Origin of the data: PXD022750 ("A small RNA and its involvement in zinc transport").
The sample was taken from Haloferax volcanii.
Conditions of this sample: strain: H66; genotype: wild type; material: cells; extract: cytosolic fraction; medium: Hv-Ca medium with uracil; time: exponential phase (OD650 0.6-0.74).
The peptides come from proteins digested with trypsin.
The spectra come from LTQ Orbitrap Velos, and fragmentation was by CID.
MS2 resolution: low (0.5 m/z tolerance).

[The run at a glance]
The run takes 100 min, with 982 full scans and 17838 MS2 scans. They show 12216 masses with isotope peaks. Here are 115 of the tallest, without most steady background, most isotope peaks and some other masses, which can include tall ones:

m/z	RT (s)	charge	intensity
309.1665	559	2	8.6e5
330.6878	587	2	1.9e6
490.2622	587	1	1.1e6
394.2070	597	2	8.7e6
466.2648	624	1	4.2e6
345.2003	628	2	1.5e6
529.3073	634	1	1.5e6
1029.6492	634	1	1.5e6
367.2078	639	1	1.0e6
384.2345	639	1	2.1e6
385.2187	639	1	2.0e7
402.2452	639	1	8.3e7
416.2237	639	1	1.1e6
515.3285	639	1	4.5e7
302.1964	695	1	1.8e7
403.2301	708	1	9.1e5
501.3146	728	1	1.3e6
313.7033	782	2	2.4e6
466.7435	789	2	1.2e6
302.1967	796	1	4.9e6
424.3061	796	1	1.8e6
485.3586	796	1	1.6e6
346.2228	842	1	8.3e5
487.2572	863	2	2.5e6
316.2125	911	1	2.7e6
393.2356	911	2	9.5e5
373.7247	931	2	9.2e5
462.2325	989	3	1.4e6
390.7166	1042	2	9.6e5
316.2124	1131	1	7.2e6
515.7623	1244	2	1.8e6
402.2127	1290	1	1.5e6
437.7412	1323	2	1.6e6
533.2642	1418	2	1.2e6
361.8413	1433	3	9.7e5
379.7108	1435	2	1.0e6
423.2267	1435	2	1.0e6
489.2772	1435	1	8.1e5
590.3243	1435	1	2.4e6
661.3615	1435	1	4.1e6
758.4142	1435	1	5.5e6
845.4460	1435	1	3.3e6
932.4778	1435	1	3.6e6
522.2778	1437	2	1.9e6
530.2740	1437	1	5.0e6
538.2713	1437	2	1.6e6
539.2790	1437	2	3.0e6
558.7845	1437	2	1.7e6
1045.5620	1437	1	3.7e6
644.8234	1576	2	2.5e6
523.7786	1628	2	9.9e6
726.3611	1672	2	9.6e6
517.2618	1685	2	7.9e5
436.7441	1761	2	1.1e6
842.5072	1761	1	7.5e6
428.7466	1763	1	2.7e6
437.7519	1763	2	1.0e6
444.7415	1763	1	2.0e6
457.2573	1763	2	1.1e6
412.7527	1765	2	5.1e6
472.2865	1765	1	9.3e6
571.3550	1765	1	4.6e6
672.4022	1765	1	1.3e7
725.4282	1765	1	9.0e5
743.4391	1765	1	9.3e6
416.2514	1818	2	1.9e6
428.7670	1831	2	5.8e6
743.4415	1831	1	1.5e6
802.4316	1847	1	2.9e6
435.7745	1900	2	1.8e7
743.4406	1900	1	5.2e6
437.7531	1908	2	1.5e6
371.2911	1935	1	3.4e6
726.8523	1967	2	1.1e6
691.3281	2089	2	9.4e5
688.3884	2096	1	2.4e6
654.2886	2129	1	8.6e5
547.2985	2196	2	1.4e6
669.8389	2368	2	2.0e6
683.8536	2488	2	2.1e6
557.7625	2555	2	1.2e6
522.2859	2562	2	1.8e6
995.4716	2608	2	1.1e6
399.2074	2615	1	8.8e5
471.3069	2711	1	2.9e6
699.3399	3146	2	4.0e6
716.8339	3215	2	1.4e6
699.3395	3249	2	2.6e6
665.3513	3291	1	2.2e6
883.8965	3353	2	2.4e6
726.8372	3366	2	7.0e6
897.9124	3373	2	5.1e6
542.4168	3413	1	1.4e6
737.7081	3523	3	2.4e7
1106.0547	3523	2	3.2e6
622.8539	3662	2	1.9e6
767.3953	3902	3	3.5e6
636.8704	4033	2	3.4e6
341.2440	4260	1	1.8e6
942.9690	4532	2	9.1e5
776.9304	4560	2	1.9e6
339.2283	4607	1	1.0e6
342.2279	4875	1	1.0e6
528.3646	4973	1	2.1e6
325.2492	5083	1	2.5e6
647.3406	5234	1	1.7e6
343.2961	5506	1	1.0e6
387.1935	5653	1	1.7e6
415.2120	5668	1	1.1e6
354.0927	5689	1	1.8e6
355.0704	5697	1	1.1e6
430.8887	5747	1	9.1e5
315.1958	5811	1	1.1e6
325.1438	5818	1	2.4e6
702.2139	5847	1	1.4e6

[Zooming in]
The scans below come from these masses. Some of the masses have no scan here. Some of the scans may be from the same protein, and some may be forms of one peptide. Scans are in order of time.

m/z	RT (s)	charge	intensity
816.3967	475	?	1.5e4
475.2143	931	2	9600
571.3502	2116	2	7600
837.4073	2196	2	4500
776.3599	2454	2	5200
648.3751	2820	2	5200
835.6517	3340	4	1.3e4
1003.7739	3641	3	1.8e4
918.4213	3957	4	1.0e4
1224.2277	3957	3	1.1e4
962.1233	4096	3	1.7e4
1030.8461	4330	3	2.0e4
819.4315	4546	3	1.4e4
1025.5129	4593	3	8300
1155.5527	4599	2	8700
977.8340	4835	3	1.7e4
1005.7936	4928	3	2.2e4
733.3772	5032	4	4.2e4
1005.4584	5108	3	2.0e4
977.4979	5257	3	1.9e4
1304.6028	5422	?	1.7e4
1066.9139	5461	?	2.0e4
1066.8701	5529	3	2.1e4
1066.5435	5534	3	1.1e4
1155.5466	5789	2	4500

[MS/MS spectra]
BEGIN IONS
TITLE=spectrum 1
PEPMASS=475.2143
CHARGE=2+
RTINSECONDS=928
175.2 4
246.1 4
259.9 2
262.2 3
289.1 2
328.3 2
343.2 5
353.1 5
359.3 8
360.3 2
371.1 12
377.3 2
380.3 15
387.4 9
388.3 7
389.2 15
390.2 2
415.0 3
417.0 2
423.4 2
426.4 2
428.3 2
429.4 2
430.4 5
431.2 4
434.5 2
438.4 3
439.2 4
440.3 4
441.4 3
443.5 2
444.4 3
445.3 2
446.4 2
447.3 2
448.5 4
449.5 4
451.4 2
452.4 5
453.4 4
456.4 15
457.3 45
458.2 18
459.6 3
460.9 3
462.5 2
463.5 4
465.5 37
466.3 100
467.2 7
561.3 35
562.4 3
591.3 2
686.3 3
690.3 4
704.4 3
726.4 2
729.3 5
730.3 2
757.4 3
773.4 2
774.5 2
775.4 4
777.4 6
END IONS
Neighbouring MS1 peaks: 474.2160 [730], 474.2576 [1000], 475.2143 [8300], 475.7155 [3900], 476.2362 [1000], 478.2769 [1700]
Matches:
#1 GDSESDLAR (near certain, 99%)
Assigned peaks: {"175.2": "y1", "246.1": "y2", "359.3": "y3", "561.3": "y5", "690.3": "y6", "777.4": "y7", "389.2": "b4", "704.4": "b7", "775.4": "b8", "456.4": "y4-H2O", "380.3": "y7-H2O++", "371.1": "b4-H2O", "686.3": "b7-H2O", "757.4": "b8-H2O", "466.3": "precursor-H2O++", "360.3": "y3 13C", "390.2": "b4 13C", "562.4": "y5 13C"}

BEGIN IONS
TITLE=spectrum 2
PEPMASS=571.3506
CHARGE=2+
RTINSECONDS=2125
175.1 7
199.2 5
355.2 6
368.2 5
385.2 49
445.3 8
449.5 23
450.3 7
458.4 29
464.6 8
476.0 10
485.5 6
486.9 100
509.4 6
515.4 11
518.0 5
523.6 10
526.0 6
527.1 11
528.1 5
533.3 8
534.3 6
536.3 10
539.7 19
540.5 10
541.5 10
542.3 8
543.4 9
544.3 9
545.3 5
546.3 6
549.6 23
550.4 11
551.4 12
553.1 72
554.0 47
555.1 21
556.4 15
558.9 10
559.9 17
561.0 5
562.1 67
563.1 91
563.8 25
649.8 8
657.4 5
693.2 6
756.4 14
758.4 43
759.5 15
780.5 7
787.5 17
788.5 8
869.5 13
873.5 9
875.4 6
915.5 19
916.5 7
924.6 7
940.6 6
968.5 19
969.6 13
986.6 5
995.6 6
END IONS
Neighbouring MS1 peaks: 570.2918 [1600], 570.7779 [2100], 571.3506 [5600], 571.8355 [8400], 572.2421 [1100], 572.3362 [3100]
Matches:
#1 LIQTLQQVAK (very likely, 95%)
Assigned peaks: {"445.3": "y4", "787.5": "y7", "915.5": "y8", "458.4": "y8++", "355.2": "b3", "924.6": "b8", "995.6": "b9", "551.4": "b5-H2O", "199.2": "a2", "562.1": "precursor-H2O++", "788.5": "y7 13C", "916.5": "y8 13C"}

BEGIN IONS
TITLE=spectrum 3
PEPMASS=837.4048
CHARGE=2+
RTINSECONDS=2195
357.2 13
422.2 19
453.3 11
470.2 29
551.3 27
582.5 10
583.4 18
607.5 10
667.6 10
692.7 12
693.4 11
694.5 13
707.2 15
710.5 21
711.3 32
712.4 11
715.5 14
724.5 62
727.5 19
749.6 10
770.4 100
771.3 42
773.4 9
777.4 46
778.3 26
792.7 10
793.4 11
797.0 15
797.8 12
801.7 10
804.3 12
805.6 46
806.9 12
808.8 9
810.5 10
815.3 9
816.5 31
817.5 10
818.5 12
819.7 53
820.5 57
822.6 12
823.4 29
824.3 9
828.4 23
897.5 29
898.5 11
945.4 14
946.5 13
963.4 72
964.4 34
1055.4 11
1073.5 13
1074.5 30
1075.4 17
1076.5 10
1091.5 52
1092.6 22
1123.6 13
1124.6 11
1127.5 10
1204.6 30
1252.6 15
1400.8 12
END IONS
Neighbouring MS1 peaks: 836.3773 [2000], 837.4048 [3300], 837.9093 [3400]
Matches:
#1 LINELQEGPEEM(ox)QK (near certain, 99%)
Assigned peaks: {"422.2": "y3", "551.3": "y4", "777.4": "y6", "963.4": "y8", "1091.5": "y9", "1204.6": "y10", "724.5": "y12++", "470.2": "b4", "583.4": "b5", "711.3": "b6", "897.5": "b8", "1123.6": "b10", "1252.6": "b11", "945.4": "y8-H2O", "1073.5": "y9-H2O", "1074.5": "y9-NH3", "453.3": "b4-NH3", "693.4": "b6-H2O", "823.4": "b7-NH3", "828.4": "precursor-H2O++", "712.4": "b6 13C", "778.3": "y6 13C", "824.3": "b7-NH3 13C", "898.5": "b8 13C", "964.4": "y8 13C", "1075.4": "y9-NH3 13C", "1092.6": "y9 13C", "1124.6": "b10 13C"}

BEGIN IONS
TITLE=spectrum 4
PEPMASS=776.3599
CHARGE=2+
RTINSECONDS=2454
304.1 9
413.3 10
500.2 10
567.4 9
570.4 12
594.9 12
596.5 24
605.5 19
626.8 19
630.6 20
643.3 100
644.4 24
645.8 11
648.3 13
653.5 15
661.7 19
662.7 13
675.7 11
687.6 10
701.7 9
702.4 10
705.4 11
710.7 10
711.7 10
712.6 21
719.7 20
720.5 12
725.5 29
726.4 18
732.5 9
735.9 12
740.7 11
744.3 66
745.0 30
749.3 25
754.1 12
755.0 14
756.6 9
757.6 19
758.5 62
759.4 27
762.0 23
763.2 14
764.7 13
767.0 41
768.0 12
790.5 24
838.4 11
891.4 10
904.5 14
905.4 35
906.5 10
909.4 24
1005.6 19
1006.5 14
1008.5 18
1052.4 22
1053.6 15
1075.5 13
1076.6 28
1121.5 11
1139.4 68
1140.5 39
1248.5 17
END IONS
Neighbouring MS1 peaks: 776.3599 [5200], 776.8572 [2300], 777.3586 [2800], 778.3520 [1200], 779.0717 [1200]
Matches:
#1 LGEISM(ox)DM(ox)PELER (very likely, 90%)
Assigned peaks: {"304.1": "y2", "643.3": "y5", "790.5": "y6", "905.4": "y7", "1052.4": "y8", "1139.4": "y9", "570.4": "y9++", "626.8": "y10++", "413.3": "b4", "500.2": "b5", "909.4": "b8", "1248.5": "b11", "1121.5": "y9-H2O", "744.3": "b7-H2O", "891.4": "b8-H2O", "767.0": "precursor-H2O++", "644.4": "y5 13C", "906.5": "y7 13C", "1140.5": "y9 13C"}

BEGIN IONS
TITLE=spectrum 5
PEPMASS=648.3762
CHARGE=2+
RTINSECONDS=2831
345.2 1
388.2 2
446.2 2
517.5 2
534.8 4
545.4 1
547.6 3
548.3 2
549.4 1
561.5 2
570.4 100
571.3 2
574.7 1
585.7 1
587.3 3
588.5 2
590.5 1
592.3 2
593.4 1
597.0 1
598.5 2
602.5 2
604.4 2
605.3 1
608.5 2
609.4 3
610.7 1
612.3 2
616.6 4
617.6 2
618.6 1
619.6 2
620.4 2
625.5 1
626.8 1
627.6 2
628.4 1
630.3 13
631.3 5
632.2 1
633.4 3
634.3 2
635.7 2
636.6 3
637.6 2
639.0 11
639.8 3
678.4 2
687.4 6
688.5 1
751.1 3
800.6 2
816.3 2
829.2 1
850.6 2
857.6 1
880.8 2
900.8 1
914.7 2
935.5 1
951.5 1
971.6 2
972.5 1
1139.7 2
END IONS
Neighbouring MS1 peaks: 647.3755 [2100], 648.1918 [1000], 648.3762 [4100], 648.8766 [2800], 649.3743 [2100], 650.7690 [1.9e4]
Matches:
#1 GVPAGNIAAVTGLR (near certain, 99%)
Assigned peaks: {"446.2": "y4", "616.6": "y6", "687.4": "y7", "800.6": "y8", "914.7": "y9", "971.6": "y10", "570.4": "y12++", "609.4": "b7", "850.6": "b10", "592.3": "b7-NH3", "639.0": "precursor-H2O++", "617.6": "y6 13C", "688.5": "y7 13C", "972.5": "y10 13C"}

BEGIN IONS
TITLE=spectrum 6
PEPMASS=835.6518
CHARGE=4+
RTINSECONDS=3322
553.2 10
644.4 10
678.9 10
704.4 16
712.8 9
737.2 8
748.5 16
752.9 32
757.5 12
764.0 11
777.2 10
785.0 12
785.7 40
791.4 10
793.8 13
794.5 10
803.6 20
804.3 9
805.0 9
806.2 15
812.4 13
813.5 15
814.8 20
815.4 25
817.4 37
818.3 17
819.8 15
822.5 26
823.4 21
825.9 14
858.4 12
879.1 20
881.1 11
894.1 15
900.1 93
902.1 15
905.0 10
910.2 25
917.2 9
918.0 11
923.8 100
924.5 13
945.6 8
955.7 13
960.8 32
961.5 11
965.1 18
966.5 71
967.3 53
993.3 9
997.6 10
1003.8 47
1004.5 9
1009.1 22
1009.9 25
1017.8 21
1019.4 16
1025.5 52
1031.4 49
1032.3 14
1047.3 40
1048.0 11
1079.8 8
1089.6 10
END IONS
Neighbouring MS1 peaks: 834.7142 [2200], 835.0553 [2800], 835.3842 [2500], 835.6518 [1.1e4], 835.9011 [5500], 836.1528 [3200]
Matches:
#1 EALQEAGM(ox)DKDTSQNVEHIHGTNILIDDTK via the M+1 peak (very likely, 85%)
Assigned peaks: {"704.4": "y6", "817.4": "y7", "910.2": "y16++", "1017.8": "y18++", "900.1": "y24+++", "923.8": "y25+++", "966.5": "y26+++", "1047.3": "y28+++", "1031.4": "b28+++", "1089.6": "y10 or b10", "818.3": "y7 13C"}

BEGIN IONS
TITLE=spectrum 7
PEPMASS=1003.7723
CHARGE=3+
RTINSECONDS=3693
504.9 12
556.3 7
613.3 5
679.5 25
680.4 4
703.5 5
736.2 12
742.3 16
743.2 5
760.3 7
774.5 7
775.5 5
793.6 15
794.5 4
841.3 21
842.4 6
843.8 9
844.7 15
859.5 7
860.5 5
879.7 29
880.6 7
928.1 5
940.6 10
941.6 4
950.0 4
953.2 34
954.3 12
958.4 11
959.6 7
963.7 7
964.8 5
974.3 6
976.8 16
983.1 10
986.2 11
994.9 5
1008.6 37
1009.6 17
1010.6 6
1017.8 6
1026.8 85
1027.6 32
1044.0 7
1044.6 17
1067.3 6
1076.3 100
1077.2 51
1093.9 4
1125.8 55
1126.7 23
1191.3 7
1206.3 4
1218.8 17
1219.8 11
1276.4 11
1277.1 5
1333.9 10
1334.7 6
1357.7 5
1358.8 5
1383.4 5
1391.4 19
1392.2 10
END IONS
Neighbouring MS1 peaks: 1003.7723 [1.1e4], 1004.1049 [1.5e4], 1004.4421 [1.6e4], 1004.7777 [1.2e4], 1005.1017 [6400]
Matches:
#1 EVDDDGEVVFM(ox)ATDISM(ox)DPHAGEIATGR (near certain, 99%)
Assigned peaks: {"703.5": "y7", "774.5": "y8", "1008.6": "y10", "504.9": "y10++", "1357.7": "y13", "679.5": "y13++", "736.2": "y14++", "793.6": "y15++", "843.8": "y16++", "879.7": "y17++", "953.2": "y18++", "1026.8": "y19++", "1076.3": "y20++", "1125.8": "y21++", "1218.8": "y23++", "1276.4": "y24++", "1333.9": "y25++", "1391.4": "y26++", "760.3": "b7", "859.5": "b8", "958.4": "b9", "556.3": "b5-H2O", "613.3": "b6-H2O", "742.3": "b7-H2O", "841.3": "b8-H2O", "743.2": "b7-H2O 13C", "842.4": "b8-H2O 13C", "1009.6": "y10 13C"}

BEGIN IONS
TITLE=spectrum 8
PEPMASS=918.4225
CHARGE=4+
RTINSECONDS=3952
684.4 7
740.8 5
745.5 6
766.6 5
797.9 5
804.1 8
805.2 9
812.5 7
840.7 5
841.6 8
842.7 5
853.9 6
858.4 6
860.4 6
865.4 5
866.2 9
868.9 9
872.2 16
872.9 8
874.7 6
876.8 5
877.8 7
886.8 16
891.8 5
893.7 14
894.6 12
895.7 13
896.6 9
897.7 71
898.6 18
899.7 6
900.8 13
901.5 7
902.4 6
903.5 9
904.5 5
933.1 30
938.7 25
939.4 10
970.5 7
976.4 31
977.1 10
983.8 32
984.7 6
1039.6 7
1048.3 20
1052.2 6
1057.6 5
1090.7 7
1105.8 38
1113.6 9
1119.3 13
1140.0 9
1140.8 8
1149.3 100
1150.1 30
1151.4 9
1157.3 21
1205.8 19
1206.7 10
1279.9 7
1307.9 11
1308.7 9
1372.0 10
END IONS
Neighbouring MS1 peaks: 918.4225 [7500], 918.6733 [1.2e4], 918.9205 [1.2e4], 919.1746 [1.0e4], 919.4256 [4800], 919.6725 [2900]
Matches:
#1 TTLSDNLLAGAGM(ox)ISDETAGQQLAM(ox)DTKEDEQER (near certain, 99%)
Assigned peaks: {"684.4": "y11++", "868.9": "y14++", "897.7": "y15++", "983.8": "y17++", "1048.3": "y18++", "1105.8": "y19++", "1205.8": "y21++", "1307.9": "y23++", "872.2": "y23+++", "1372.0": "y25++", "938.7": "y26+++", "976.4": "y27+++", "1119.3": "y31+++", "745.5": "b7", "858.4": "b8", "1057.6": "b11", "939.4": "b19++", "805.2": "y6 or y13++", "1149.3": "y9 or y20++"}

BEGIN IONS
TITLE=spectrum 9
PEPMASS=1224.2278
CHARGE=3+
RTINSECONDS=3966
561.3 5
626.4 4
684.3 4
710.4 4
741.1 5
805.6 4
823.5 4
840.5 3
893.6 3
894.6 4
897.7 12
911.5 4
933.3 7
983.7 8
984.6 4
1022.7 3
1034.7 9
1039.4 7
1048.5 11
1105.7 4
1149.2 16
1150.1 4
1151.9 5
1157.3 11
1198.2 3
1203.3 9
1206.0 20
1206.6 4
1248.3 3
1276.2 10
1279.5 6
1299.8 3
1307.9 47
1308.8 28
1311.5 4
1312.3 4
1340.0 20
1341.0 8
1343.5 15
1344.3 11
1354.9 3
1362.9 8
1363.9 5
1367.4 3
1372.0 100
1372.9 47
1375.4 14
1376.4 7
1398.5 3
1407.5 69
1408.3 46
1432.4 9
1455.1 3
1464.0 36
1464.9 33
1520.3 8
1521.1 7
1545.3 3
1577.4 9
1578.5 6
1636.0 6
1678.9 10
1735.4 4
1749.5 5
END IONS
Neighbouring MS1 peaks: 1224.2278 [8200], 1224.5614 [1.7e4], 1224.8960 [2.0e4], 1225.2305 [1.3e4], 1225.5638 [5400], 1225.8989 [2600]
The same neutral mass as scan 8, at another charge and at about the same time. The peaks in common include scan 8's y11++, y15++, y17++, y19++, y21++, y23++ and y25++.
Matches:
#1 TTLSDNLLAGAGM(ox)ISDETAGQQLAM(ox)DTKEDEQER (near certain, 99%)
Assigned peaks: {"561.3": "y4", "1034.7": "y8", "1367.4": "y11", "684.3": "y11++", "741.1": "y12++", "897.7": "y15++", "983.7": "y17++", "1105.7": "y19++", "1149.2": "y20++", "1206.0": "y21++", "1307.9": "y23++", "1343.5": "y24++", "1372.0": "y25++", "1407.5": "y26++", "1464.0": "y27++", "1520.3": "y28++", "1577.4": "y29++", "1157.3": "y32+++", "1362.9": "y25-H2O++", "840.5": "b8-H2O", "911.5": "b9-H2O"}

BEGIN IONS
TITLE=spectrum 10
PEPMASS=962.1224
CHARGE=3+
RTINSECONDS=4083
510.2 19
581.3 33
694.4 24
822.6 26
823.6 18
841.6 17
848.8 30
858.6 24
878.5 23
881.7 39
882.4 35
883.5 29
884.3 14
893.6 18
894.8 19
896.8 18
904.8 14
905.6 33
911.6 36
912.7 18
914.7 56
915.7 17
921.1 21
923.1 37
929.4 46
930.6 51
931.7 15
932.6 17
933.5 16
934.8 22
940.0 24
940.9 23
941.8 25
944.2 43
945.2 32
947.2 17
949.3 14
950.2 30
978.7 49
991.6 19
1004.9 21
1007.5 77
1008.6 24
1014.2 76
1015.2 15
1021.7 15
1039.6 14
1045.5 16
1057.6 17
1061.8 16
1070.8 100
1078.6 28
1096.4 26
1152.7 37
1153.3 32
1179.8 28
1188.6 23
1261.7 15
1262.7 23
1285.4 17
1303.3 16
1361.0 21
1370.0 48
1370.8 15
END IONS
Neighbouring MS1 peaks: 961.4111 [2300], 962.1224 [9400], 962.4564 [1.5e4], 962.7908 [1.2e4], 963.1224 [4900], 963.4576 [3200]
Compared with scan 8, this peptide measures about 786.32 Da lighter. The peaks in common include that scan's b8 and b11. Shifted by that mass, divided by the ion's charge: that scan's y23++ to 914.7 (y17++ here), y25++ to 978.7 (y19++ here).
Matches:
#1 TTLSDNLLAGAGM(ox)ISDETAGQQLAM(ox)DTK (near certain, 99%)
Assigned peaks: {"510.2": "y4", "581.3": "y5", "694.4": "y6", "822.6": "y7", "1007.5": "y9", "1078.6": "y10", "914.7": "y17++", "950.2": "y18++", "978.7": "y19++", "1014.2": "y20++", "1070.8": "y21++", "1285.4": "y25++", "858.6": "b8", "929.4": "b9", "1057.6": "b11", "1096.4": "b22++", "1152.7": "b23++", "1370.0": "b27++", "932.6": "y8-H2O", "911.6": "b9-H2O", "1039.6": "b11-H2O", "930.6": "b19-H2O++", "1261.7": "b13 or b25++", "823.6": "y7 13C", "912.7": "b9-H2O 13C", "1008.6": "y9 13C"}

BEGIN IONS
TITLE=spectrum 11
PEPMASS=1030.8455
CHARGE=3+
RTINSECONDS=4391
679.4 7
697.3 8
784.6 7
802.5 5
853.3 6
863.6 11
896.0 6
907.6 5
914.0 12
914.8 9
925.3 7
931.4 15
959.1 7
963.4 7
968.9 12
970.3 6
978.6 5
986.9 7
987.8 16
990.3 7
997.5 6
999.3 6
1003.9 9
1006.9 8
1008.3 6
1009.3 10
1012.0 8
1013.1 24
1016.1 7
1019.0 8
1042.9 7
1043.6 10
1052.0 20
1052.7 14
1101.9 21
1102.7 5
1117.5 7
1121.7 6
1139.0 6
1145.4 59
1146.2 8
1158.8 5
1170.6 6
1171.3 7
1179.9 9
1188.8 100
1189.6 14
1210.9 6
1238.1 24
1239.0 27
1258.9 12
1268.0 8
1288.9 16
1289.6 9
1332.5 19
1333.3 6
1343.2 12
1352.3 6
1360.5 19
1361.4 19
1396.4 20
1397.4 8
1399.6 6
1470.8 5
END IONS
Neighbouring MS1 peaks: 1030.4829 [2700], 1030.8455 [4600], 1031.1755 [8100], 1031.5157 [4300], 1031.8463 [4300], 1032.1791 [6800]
Matches:
#1 DAIAGSTVSSVEM(ox)TPFESIEHISEPVITK (near certain, 99%)
Assigned peaks: {"863.6": "y15++", "987.8": "y17++", "1052.0": "y18++", "1101.9": "y19++", "1145.4": "y20++", "1188.8": "y21++", "1238.1": "y22++", "1288.9": "y23++", "1332.5": "y24++", "1360.5": "y25++", "1396.4": "y26++", "931.4": "y26+++", "968.9": "y27+++", "802.5": "b9", "1117.5": "b12", "697.3": "b8-H2O"}

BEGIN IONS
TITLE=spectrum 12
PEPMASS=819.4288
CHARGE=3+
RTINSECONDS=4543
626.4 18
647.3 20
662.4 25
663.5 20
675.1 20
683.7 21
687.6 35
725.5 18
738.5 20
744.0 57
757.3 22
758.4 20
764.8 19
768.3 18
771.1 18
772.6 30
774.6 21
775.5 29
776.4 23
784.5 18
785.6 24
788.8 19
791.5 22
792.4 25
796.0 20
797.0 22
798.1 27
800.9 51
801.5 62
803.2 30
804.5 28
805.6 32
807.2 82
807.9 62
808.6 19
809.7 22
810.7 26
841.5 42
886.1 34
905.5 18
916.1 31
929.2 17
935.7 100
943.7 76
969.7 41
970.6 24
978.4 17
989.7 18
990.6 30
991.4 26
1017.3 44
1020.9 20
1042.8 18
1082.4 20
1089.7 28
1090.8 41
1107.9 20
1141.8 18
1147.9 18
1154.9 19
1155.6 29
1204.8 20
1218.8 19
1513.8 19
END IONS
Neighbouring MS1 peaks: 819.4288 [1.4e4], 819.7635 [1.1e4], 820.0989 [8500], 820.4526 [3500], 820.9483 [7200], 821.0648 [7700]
Matches:
#1 AVDGALVVVDAVEGAM(ox)PQTETVLR (toss-up, 60%)
Assigned peaks: {"943.7": "y8", "1090.8": "y9", "1218.8": "y11", "916.1": "y17++", "626.4": "b7", "725.5": "b8", "1513.8": "b16", "757.3": "b16++", "1141.8": "b23++", "797.0": "b17-H2O++"}

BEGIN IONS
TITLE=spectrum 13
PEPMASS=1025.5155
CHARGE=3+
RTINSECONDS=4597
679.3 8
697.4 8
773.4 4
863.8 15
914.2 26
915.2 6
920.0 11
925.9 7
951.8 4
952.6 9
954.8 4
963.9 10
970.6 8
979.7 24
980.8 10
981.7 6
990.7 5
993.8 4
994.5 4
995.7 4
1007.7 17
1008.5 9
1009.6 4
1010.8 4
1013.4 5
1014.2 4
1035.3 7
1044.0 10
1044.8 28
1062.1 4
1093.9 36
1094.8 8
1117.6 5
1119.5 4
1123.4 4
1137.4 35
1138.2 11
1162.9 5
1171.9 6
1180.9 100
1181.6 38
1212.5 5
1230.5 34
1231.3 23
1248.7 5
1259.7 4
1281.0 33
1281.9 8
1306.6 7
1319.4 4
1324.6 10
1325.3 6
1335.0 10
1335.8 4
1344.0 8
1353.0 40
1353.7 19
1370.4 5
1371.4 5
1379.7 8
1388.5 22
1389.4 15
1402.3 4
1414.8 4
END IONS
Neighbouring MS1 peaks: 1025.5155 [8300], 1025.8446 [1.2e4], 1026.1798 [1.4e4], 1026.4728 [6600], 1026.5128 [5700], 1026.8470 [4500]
Against scan 11, this peptide measures about 15.99 Da lighter. Recurring here: that scan's b12 and y15++. Shifted by that mass, divided by the ion's charge: that scan's y17++ to 979.7, y18++ to 1044.0, y19++ to 1093.9, y20++ to 1137.4, y21++ to 1180.9.
Matches:
#1 DAIAGSTVSSVEMTPFESIEHISEPVITK (near certain, 99%)
Assigned peaks: {"773.4": "y7", "863.8": "y15++", "914.2": "y16++", "979.7": "y17++", "1044.0": "y18++", "1093.9": "y19++", "1137.4": "y20++", "1180.9": "y21++", "1230.5": "y22++", "1281.0": "y23++", "1324.6": "y24++", "1353.0": "y25++", "1388.5": "y26++", "963.9": "y27+++", "1117.6": "b12", "1259.7": "b24++", "1335.8": "y12-NH3", "697.4": "b8-H2O"}

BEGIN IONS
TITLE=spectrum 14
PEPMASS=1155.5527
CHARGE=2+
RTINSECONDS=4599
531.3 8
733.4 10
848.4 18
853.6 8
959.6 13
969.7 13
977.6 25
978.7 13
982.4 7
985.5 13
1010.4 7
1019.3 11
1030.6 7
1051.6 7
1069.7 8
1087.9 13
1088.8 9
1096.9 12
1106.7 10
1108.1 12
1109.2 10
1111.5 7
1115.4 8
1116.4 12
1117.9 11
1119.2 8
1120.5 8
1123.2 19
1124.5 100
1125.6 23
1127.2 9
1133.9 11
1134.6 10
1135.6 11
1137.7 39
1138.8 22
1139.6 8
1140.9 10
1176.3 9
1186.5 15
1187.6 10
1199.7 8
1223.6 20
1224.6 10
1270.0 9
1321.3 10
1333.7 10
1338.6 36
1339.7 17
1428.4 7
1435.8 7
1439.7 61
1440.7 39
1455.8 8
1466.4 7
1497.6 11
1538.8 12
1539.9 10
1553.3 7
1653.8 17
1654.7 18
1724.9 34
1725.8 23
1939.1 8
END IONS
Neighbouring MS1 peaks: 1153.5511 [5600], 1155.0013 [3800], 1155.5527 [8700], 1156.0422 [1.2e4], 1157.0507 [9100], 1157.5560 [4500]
Matches:
#1 DASVGGVADVTDVFEDSDSGVIR (very likely, 90%)
Assigned peaks: {"531.3": "y5", "733.4": "y7", "848.4": "y8", "977.6": "y9", "1124.5": "y10", "1223.6": "y11", "1338.6": "y12", "1439.7": "y13", "1538.8": "y14", "1653.8": "y15", "1724.9": "y16", "969.7": "y19++", "1019.3": "y20++", "1186.5": "b13", "1333.7": "b14", "853.6": "b10-H2O", "978.7": "y9 13C", "1125.6": "y10 13C", "1187.6": "b13 13C", "1224.6": "y11 13C", "1339.7": "y12 13C", "1440.7": "y13 13C", "1539.9": "y14 13C", "1654.7": "y15 13C", "1725.8": "y16 13C"}

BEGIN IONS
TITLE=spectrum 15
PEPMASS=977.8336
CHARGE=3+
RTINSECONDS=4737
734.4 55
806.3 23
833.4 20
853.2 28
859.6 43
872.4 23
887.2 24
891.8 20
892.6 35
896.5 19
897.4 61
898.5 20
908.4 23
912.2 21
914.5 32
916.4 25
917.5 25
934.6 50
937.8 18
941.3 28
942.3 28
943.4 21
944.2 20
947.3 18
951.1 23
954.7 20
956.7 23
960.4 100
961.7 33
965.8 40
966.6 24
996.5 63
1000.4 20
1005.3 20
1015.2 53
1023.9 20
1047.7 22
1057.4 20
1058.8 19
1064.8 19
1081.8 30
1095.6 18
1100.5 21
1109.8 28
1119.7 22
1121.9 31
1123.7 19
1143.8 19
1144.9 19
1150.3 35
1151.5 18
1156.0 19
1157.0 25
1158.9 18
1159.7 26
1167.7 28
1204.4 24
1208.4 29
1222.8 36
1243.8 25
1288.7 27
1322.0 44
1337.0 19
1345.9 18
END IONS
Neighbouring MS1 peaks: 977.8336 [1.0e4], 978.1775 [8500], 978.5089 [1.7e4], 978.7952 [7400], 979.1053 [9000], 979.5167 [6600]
Matches:
#1 IEINEDTGEHLISGQGELHLEVITQ(deam)R (long shot, 35%)
Assigned peaks: {"859.6": "y7", "996.5": "y8", "1288.7": "y23++", "872.4": "b8", "912.2": "b17++", "897.4": "y16++ or y24+++", "1109.8": "y9 or y20++"}

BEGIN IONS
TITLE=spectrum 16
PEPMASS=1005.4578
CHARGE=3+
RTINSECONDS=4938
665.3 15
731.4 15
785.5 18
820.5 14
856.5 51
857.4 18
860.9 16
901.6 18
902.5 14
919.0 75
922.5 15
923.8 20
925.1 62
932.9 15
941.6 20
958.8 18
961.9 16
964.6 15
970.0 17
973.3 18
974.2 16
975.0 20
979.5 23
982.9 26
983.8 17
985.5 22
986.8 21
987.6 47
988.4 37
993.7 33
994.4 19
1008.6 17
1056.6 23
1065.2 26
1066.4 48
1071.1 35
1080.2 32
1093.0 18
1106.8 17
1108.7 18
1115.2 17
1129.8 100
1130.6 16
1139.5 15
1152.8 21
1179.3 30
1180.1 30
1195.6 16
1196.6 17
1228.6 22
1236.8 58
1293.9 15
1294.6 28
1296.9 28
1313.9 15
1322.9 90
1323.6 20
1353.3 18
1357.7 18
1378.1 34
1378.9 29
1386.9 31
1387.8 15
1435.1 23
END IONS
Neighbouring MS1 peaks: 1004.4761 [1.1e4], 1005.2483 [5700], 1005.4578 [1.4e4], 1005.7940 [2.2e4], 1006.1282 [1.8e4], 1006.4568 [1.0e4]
Matches:
#1 GM(ox)TEEKDYDWTVSVEDGTVAFGSALYK (likely, 65%)
Assigned peaks: {"785.5": "y7", "856.5": "y8", "1056.6": "y10", "1228.6": "y12", "1357.7": "y13", "1080.2": "b19++", "1296.9": "b24++", "1353.3": "b25++", "820.5": "b14-H2O++", "1071.1": "b19-H2O++", "857.4": "y8 13C"}

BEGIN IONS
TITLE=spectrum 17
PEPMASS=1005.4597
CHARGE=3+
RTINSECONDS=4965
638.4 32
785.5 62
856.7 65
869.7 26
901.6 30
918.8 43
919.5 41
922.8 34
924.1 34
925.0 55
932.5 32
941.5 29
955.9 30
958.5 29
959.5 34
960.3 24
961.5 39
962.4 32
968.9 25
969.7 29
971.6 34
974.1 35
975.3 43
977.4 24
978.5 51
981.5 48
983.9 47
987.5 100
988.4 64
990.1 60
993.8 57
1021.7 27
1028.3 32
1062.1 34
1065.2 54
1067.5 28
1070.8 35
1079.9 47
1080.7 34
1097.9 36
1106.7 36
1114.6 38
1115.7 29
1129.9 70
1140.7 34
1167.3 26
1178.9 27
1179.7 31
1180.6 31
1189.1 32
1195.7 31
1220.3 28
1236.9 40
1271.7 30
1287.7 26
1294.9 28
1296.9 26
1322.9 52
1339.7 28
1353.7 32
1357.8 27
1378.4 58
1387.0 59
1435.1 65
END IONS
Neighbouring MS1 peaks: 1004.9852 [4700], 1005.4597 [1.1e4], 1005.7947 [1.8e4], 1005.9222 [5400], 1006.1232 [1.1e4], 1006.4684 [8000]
Matches:
#1 GM(ox)TEEKDYDWTVSVEDGTVAFGSALYK (very likely, 90%)
Assigned peaks: {"638.4": "y6", "785.5": "y7", "856.7": "y8", "1357.8": "y13", "1271.7": "b10", "1079.9": "b19++", "1189.1": "b21++", "1296.9": "b24++", "1435.1": "b26++", "1339.7": "y13-H2O", "1067.5": "b9-H2O", "1021.7": "b18-H2O++", "1287.7": "b24-H2O++"}

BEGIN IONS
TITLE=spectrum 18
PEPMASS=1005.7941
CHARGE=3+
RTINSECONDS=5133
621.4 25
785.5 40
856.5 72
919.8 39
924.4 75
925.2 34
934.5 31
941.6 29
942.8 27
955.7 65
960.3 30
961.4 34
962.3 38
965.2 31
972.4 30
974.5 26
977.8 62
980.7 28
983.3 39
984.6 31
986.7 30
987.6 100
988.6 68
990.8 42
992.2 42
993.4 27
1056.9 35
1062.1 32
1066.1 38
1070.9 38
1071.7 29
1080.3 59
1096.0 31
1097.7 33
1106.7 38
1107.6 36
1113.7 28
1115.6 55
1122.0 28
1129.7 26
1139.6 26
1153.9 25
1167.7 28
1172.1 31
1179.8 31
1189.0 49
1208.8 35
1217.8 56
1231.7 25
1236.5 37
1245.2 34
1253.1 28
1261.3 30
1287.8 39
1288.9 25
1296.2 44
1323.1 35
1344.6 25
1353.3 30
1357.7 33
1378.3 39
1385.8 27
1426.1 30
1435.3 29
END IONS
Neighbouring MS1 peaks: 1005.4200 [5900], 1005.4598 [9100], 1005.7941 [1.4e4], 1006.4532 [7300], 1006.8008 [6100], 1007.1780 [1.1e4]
Matches:
#1 GM(ox)TEEKDYDWTVSVEDGTVAFGSALYK via the M+1 peak (very likely, 90%)
Assigned peaks: {"785.5": "y7", "856.5": "y8", "955.7": "y9", "1113.7": "y11", "1357.7": "y13", "986.7": "y26+++", "1080.3": "b19++", "1115.6": "b20++", "1189.0": "b21++", "1217.8": "b22++", "1261.3": "b23++", "1353.3": "b25++", "621.4": "y6-NH3"}

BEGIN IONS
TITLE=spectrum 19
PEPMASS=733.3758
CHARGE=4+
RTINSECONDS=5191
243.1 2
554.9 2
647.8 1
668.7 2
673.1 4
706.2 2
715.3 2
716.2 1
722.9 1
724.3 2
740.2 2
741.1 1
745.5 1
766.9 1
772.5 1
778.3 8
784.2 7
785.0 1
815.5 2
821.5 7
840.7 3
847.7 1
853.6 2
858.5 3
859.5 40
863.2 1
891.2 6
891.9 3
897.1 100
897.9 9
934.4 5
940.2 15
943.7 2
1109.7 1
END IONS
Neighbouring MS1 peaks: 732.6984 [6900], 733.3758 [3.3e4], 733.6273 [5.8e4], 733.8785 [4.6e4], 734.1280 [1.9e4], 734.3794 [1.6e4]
Matches:
#1 IEINEDTGEHLISGQGELHLEVITQR (near certain, 99%)
Assigned peaks: {"858.5": "y7", "784.2": "y14++", "706.2": "y19+++", "778.3": "y21+++", "821.5": "y22+++", "859.5": "y23+++", "940.2": "y25+++", "243.1": "b2", "815.5": "b7", "897.1": "y16++ or y24+++"}

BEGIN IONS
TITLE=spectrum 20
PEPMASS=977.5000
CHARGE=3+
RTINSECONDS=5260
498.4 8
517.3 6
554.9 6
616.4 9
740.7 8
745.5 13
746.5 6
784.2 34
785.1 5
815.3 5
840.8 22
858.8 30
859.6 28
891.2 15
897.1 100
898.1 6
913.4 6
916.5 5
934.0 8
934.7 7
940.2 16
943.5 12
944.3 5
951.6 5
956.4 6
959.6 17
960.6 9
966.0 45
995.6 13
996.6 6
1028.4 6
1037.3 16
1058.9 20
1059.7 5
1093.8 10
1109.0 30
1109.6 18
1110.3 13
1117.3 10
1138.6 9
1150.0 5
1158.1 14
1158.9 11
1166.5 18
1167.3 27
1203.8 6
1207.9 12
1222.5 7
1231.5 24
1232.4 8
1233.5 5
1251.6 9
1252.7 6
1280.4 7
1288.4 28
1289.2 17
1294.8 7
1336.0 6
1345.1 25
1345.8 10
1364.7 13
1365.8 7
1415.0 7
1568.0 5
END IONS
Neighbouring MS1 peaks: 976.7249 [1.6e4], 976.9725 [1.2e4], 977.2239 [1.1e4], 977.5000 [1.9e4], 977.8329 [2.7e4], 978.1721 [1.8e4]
Matches:
#1 IEINEDTGEHLISGQGELHLEVITQR (near certain, 99%)
Assigned peaks: {"517.3": "y4", "616.4": "y5", "745.5": "y6", "995.6": "y8", "498.4": "y8++", "1294.8": "y11", "740.7": "y13++", "784.2": "y14++", "840.8": "y15++", "897.1": "y16++", "966.0": "y17++", "1058.9": "y19++", "1109.0": "y20++", "1166.5": "y21++", "1231.5": "y22++", "1288.4": "y23++", "1345.1": "y24++", "940.2": "y25+++", "1138.6": "b10", "1251.6": "b11", "1364.7": "b12", "1037.3": "b19++", "1093.8": "b20++", "1158.1": "b21++", "1207.9": "b22++", "959.6": "b18-H2O++", "746.5": "y6 13C", "996.6": "y8 13C", "1252.7": "b11 13C", "1365.8": "b12 13C"}

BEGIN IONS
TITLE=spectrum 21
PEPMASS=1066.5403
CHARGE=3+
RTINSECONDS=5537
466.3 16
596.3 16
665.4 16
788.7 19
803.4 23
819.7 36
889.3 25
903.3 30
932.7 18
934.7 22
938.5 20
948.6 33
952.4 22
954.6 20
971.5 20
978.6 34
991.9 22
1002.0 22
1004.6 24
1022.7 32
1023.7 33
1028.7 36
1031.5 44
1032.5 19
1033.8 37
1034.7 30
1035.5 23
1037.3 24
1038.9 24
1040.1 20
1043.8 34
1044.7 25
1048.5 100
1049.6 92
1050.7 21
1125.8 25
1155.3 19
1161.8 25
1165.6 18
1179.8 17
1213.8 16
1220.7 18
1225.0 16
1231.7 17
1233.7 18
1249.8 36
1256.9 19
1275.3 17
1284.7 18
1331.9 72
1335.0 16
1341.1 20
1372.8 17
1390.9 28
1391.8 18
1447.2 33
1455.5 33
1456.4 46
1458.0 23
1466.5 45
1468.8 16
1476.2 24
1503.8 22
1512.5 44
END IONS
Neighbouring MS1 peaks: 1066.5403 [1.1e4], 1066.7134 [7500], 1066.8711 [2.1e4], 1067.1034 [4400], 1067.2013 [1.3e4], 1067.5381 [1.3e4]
Matches:
#1 TM(ox)PLFEEAVDAGIDATFAAGLLESTLTELR (toss-up, 60%)
Assigned peaks: {"819.7": "y7", "1231.7": "y11", "1220.7": "b11", "1390.9": "b13", "1125.8": "b22++", "1233.7": "b24++", "1341.1": "b26++", "1512.5": "b29++", "1372.8": "b13-H2O", "1225.0": "b24-H2O++", "1275.3": "b25-H2O++", "1331.9": "b26-H2O++", "948.6": "y8 or b18++", "1391.8": "b13 13C"}

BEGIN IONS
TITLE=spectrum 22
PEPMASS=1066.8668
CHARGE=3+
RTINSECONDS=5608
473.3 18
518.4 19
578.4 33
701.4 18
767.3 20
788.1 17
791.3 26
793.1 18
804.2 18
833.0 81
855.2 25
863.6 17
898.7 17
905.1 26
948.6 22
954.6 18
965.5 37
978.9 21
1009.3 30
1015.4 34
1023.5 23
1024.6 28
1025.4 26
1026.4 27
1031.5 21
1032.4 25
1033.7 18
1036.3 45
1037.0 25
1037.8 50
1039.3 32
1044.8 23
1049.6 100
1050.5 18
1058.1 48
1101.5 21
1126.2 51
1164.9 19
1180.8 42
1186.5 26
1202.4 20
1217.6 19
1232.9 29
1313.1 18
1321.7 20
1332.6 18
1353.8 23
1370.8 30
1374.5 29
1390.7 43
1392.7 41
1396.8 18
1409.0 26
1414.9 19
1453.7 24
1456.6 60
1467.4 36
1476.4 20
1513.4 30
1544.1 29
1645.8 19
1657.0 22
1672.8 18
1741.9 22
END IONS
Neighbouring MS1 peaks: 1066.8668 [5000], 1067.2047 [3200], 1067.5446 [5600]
Matches: none found

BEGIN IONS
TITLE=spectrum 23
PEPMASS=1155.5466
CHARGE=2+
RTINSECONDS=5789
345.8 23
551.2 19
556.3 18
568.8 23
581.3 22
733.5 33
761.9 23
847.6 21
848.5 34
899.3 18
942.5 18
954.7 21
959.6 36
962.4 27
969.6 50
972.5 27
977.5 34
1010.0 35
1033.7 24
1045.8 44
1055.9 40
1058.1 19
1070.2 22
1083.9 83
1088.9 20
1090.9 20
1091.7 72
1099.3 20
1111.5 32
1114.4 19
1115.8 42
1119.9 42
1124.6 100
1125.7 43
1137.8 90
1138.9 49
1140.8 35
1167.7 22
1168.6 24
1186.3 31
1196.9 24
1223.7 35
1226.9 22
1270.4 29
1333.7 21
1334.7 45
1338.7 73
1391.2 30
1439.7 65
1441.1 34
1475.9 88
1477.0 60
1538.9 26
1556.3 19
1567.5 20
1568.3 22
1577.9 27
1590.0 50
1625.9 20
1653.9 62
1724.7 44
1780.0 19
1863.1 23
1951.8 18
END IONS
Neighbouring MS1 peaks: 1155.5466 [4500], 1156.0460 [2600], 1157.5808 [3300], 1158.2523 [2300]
The same precursor as scan 14, but 20 min later. Recurring here: scan 14's y10, y11, y12, y13, y14, y15, y16 and y19++.
Matches:
#1 DASVGGVADVTDVFEDSDSGVIR (very likely, 90%)
Assigned peaks: {"733.5": "y7", "848.5": "y8", "977.5": "y9", "1124.6": "y10", "1223.7": "y11", "1338.7": "y12", "1439.7": "y13", "1538.9": "y14", "1653.9": "y15", "1724.7": "y16", "969.6": "y19++", "972.5": "b11", "1333.7": "b14", "1168.6": "b13-H2O", "1125.7": "y10 13C"}

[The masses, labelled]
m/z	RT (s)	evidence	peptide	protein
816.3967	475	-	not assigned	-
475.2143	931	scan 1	GDSESDLAR	fusA
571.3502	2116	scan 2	LIQTLQQVAK	fusA
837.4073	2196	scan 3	LINELQEGPEEM(ox)QK	fusA
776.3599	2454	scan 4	LGEISM(ox)DM(ox)PELER	fusA
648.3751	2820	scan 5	GVPAGNIAAVTGLR	fusA
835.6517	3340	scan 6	EALQEAGM(ox)DKDTSQNVEHIHGTNILIDDTK via the M+1 peak	fusA
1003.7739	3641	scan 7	EVDDDGEVVFM(ox)ATDISM(ox)DPHAGEIATGR	fusA
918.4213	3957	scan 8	TTLSDNLLAGAGM(ox)ISDETAGQQLAM(ox)DTKEDEQER	fusA
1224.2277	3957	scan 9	TTLSDNLLAGAGM(ox)ISDETAGQQLAM(ox)DTKEDEQER	fusA
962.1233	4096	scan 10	TTLSDNLLAGAGM(ox)ISDETAGQQLAM(ox)DTK	fusA
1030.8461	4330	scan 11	DAIAGSTVSSVEM(ox)TPFESIEHISEPVITK	fusA
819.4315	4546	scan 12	AVDGALVVVDAVEGAM(ox)PQTETVLR (uncertain)	fusA, if the peptide is right
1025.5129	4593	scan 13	DAIAGSTVSSVEMTPFESIEHISEPVITK	fusA
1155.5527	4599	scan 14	DASVGGVADVTDVFEDSDSGVIR	gatE
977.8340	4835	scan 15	IEINEDTGEHLISGQGELHLEVITQ(deam)R (only a guess)	fusA, if the peptide is right
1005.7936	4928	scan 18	GM(ox)TEEKDYDWTVSVEDGTVAFGSALYK via the M+1 peak	fusA
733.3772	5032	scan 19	IEINEDTGEHLISGQGELHLEVITQR	fusA
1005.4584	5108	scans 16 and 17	GM(ox)TEEKDYDWTVSVEDGTVAFGSALYK	fusA
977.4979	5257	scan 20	IEINEDTGEHLISGQGELHLEVITQR	fusA
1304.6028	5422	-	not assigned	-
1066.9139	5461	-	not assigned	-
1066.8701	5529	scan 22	not assigned	-
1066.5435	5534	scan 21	TM(ox)PLFEEAVDAGIDATFAAGLLESTLTELR (uncertain)	gatE, if the peptide is right
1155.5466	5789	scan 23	DASVGGVADVTDVFEDSDSGVIR	gatE

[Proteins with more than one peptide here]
- Scans 1, 2, 3, 4, 5, 6, 7, 8, 9, 10, 11, 13, 17, 18, 19 and 20: 12 peptides of Elongation factor 2 (fusA, A0A558GC71). These scans cover residues 35-68, 153-166, 181-207, 272-280, 284-311, 351-393, 406-415, 422-447, 504-516 and 518-547 of its 727 residues. Scans 12, 15 and 16 may belong here too.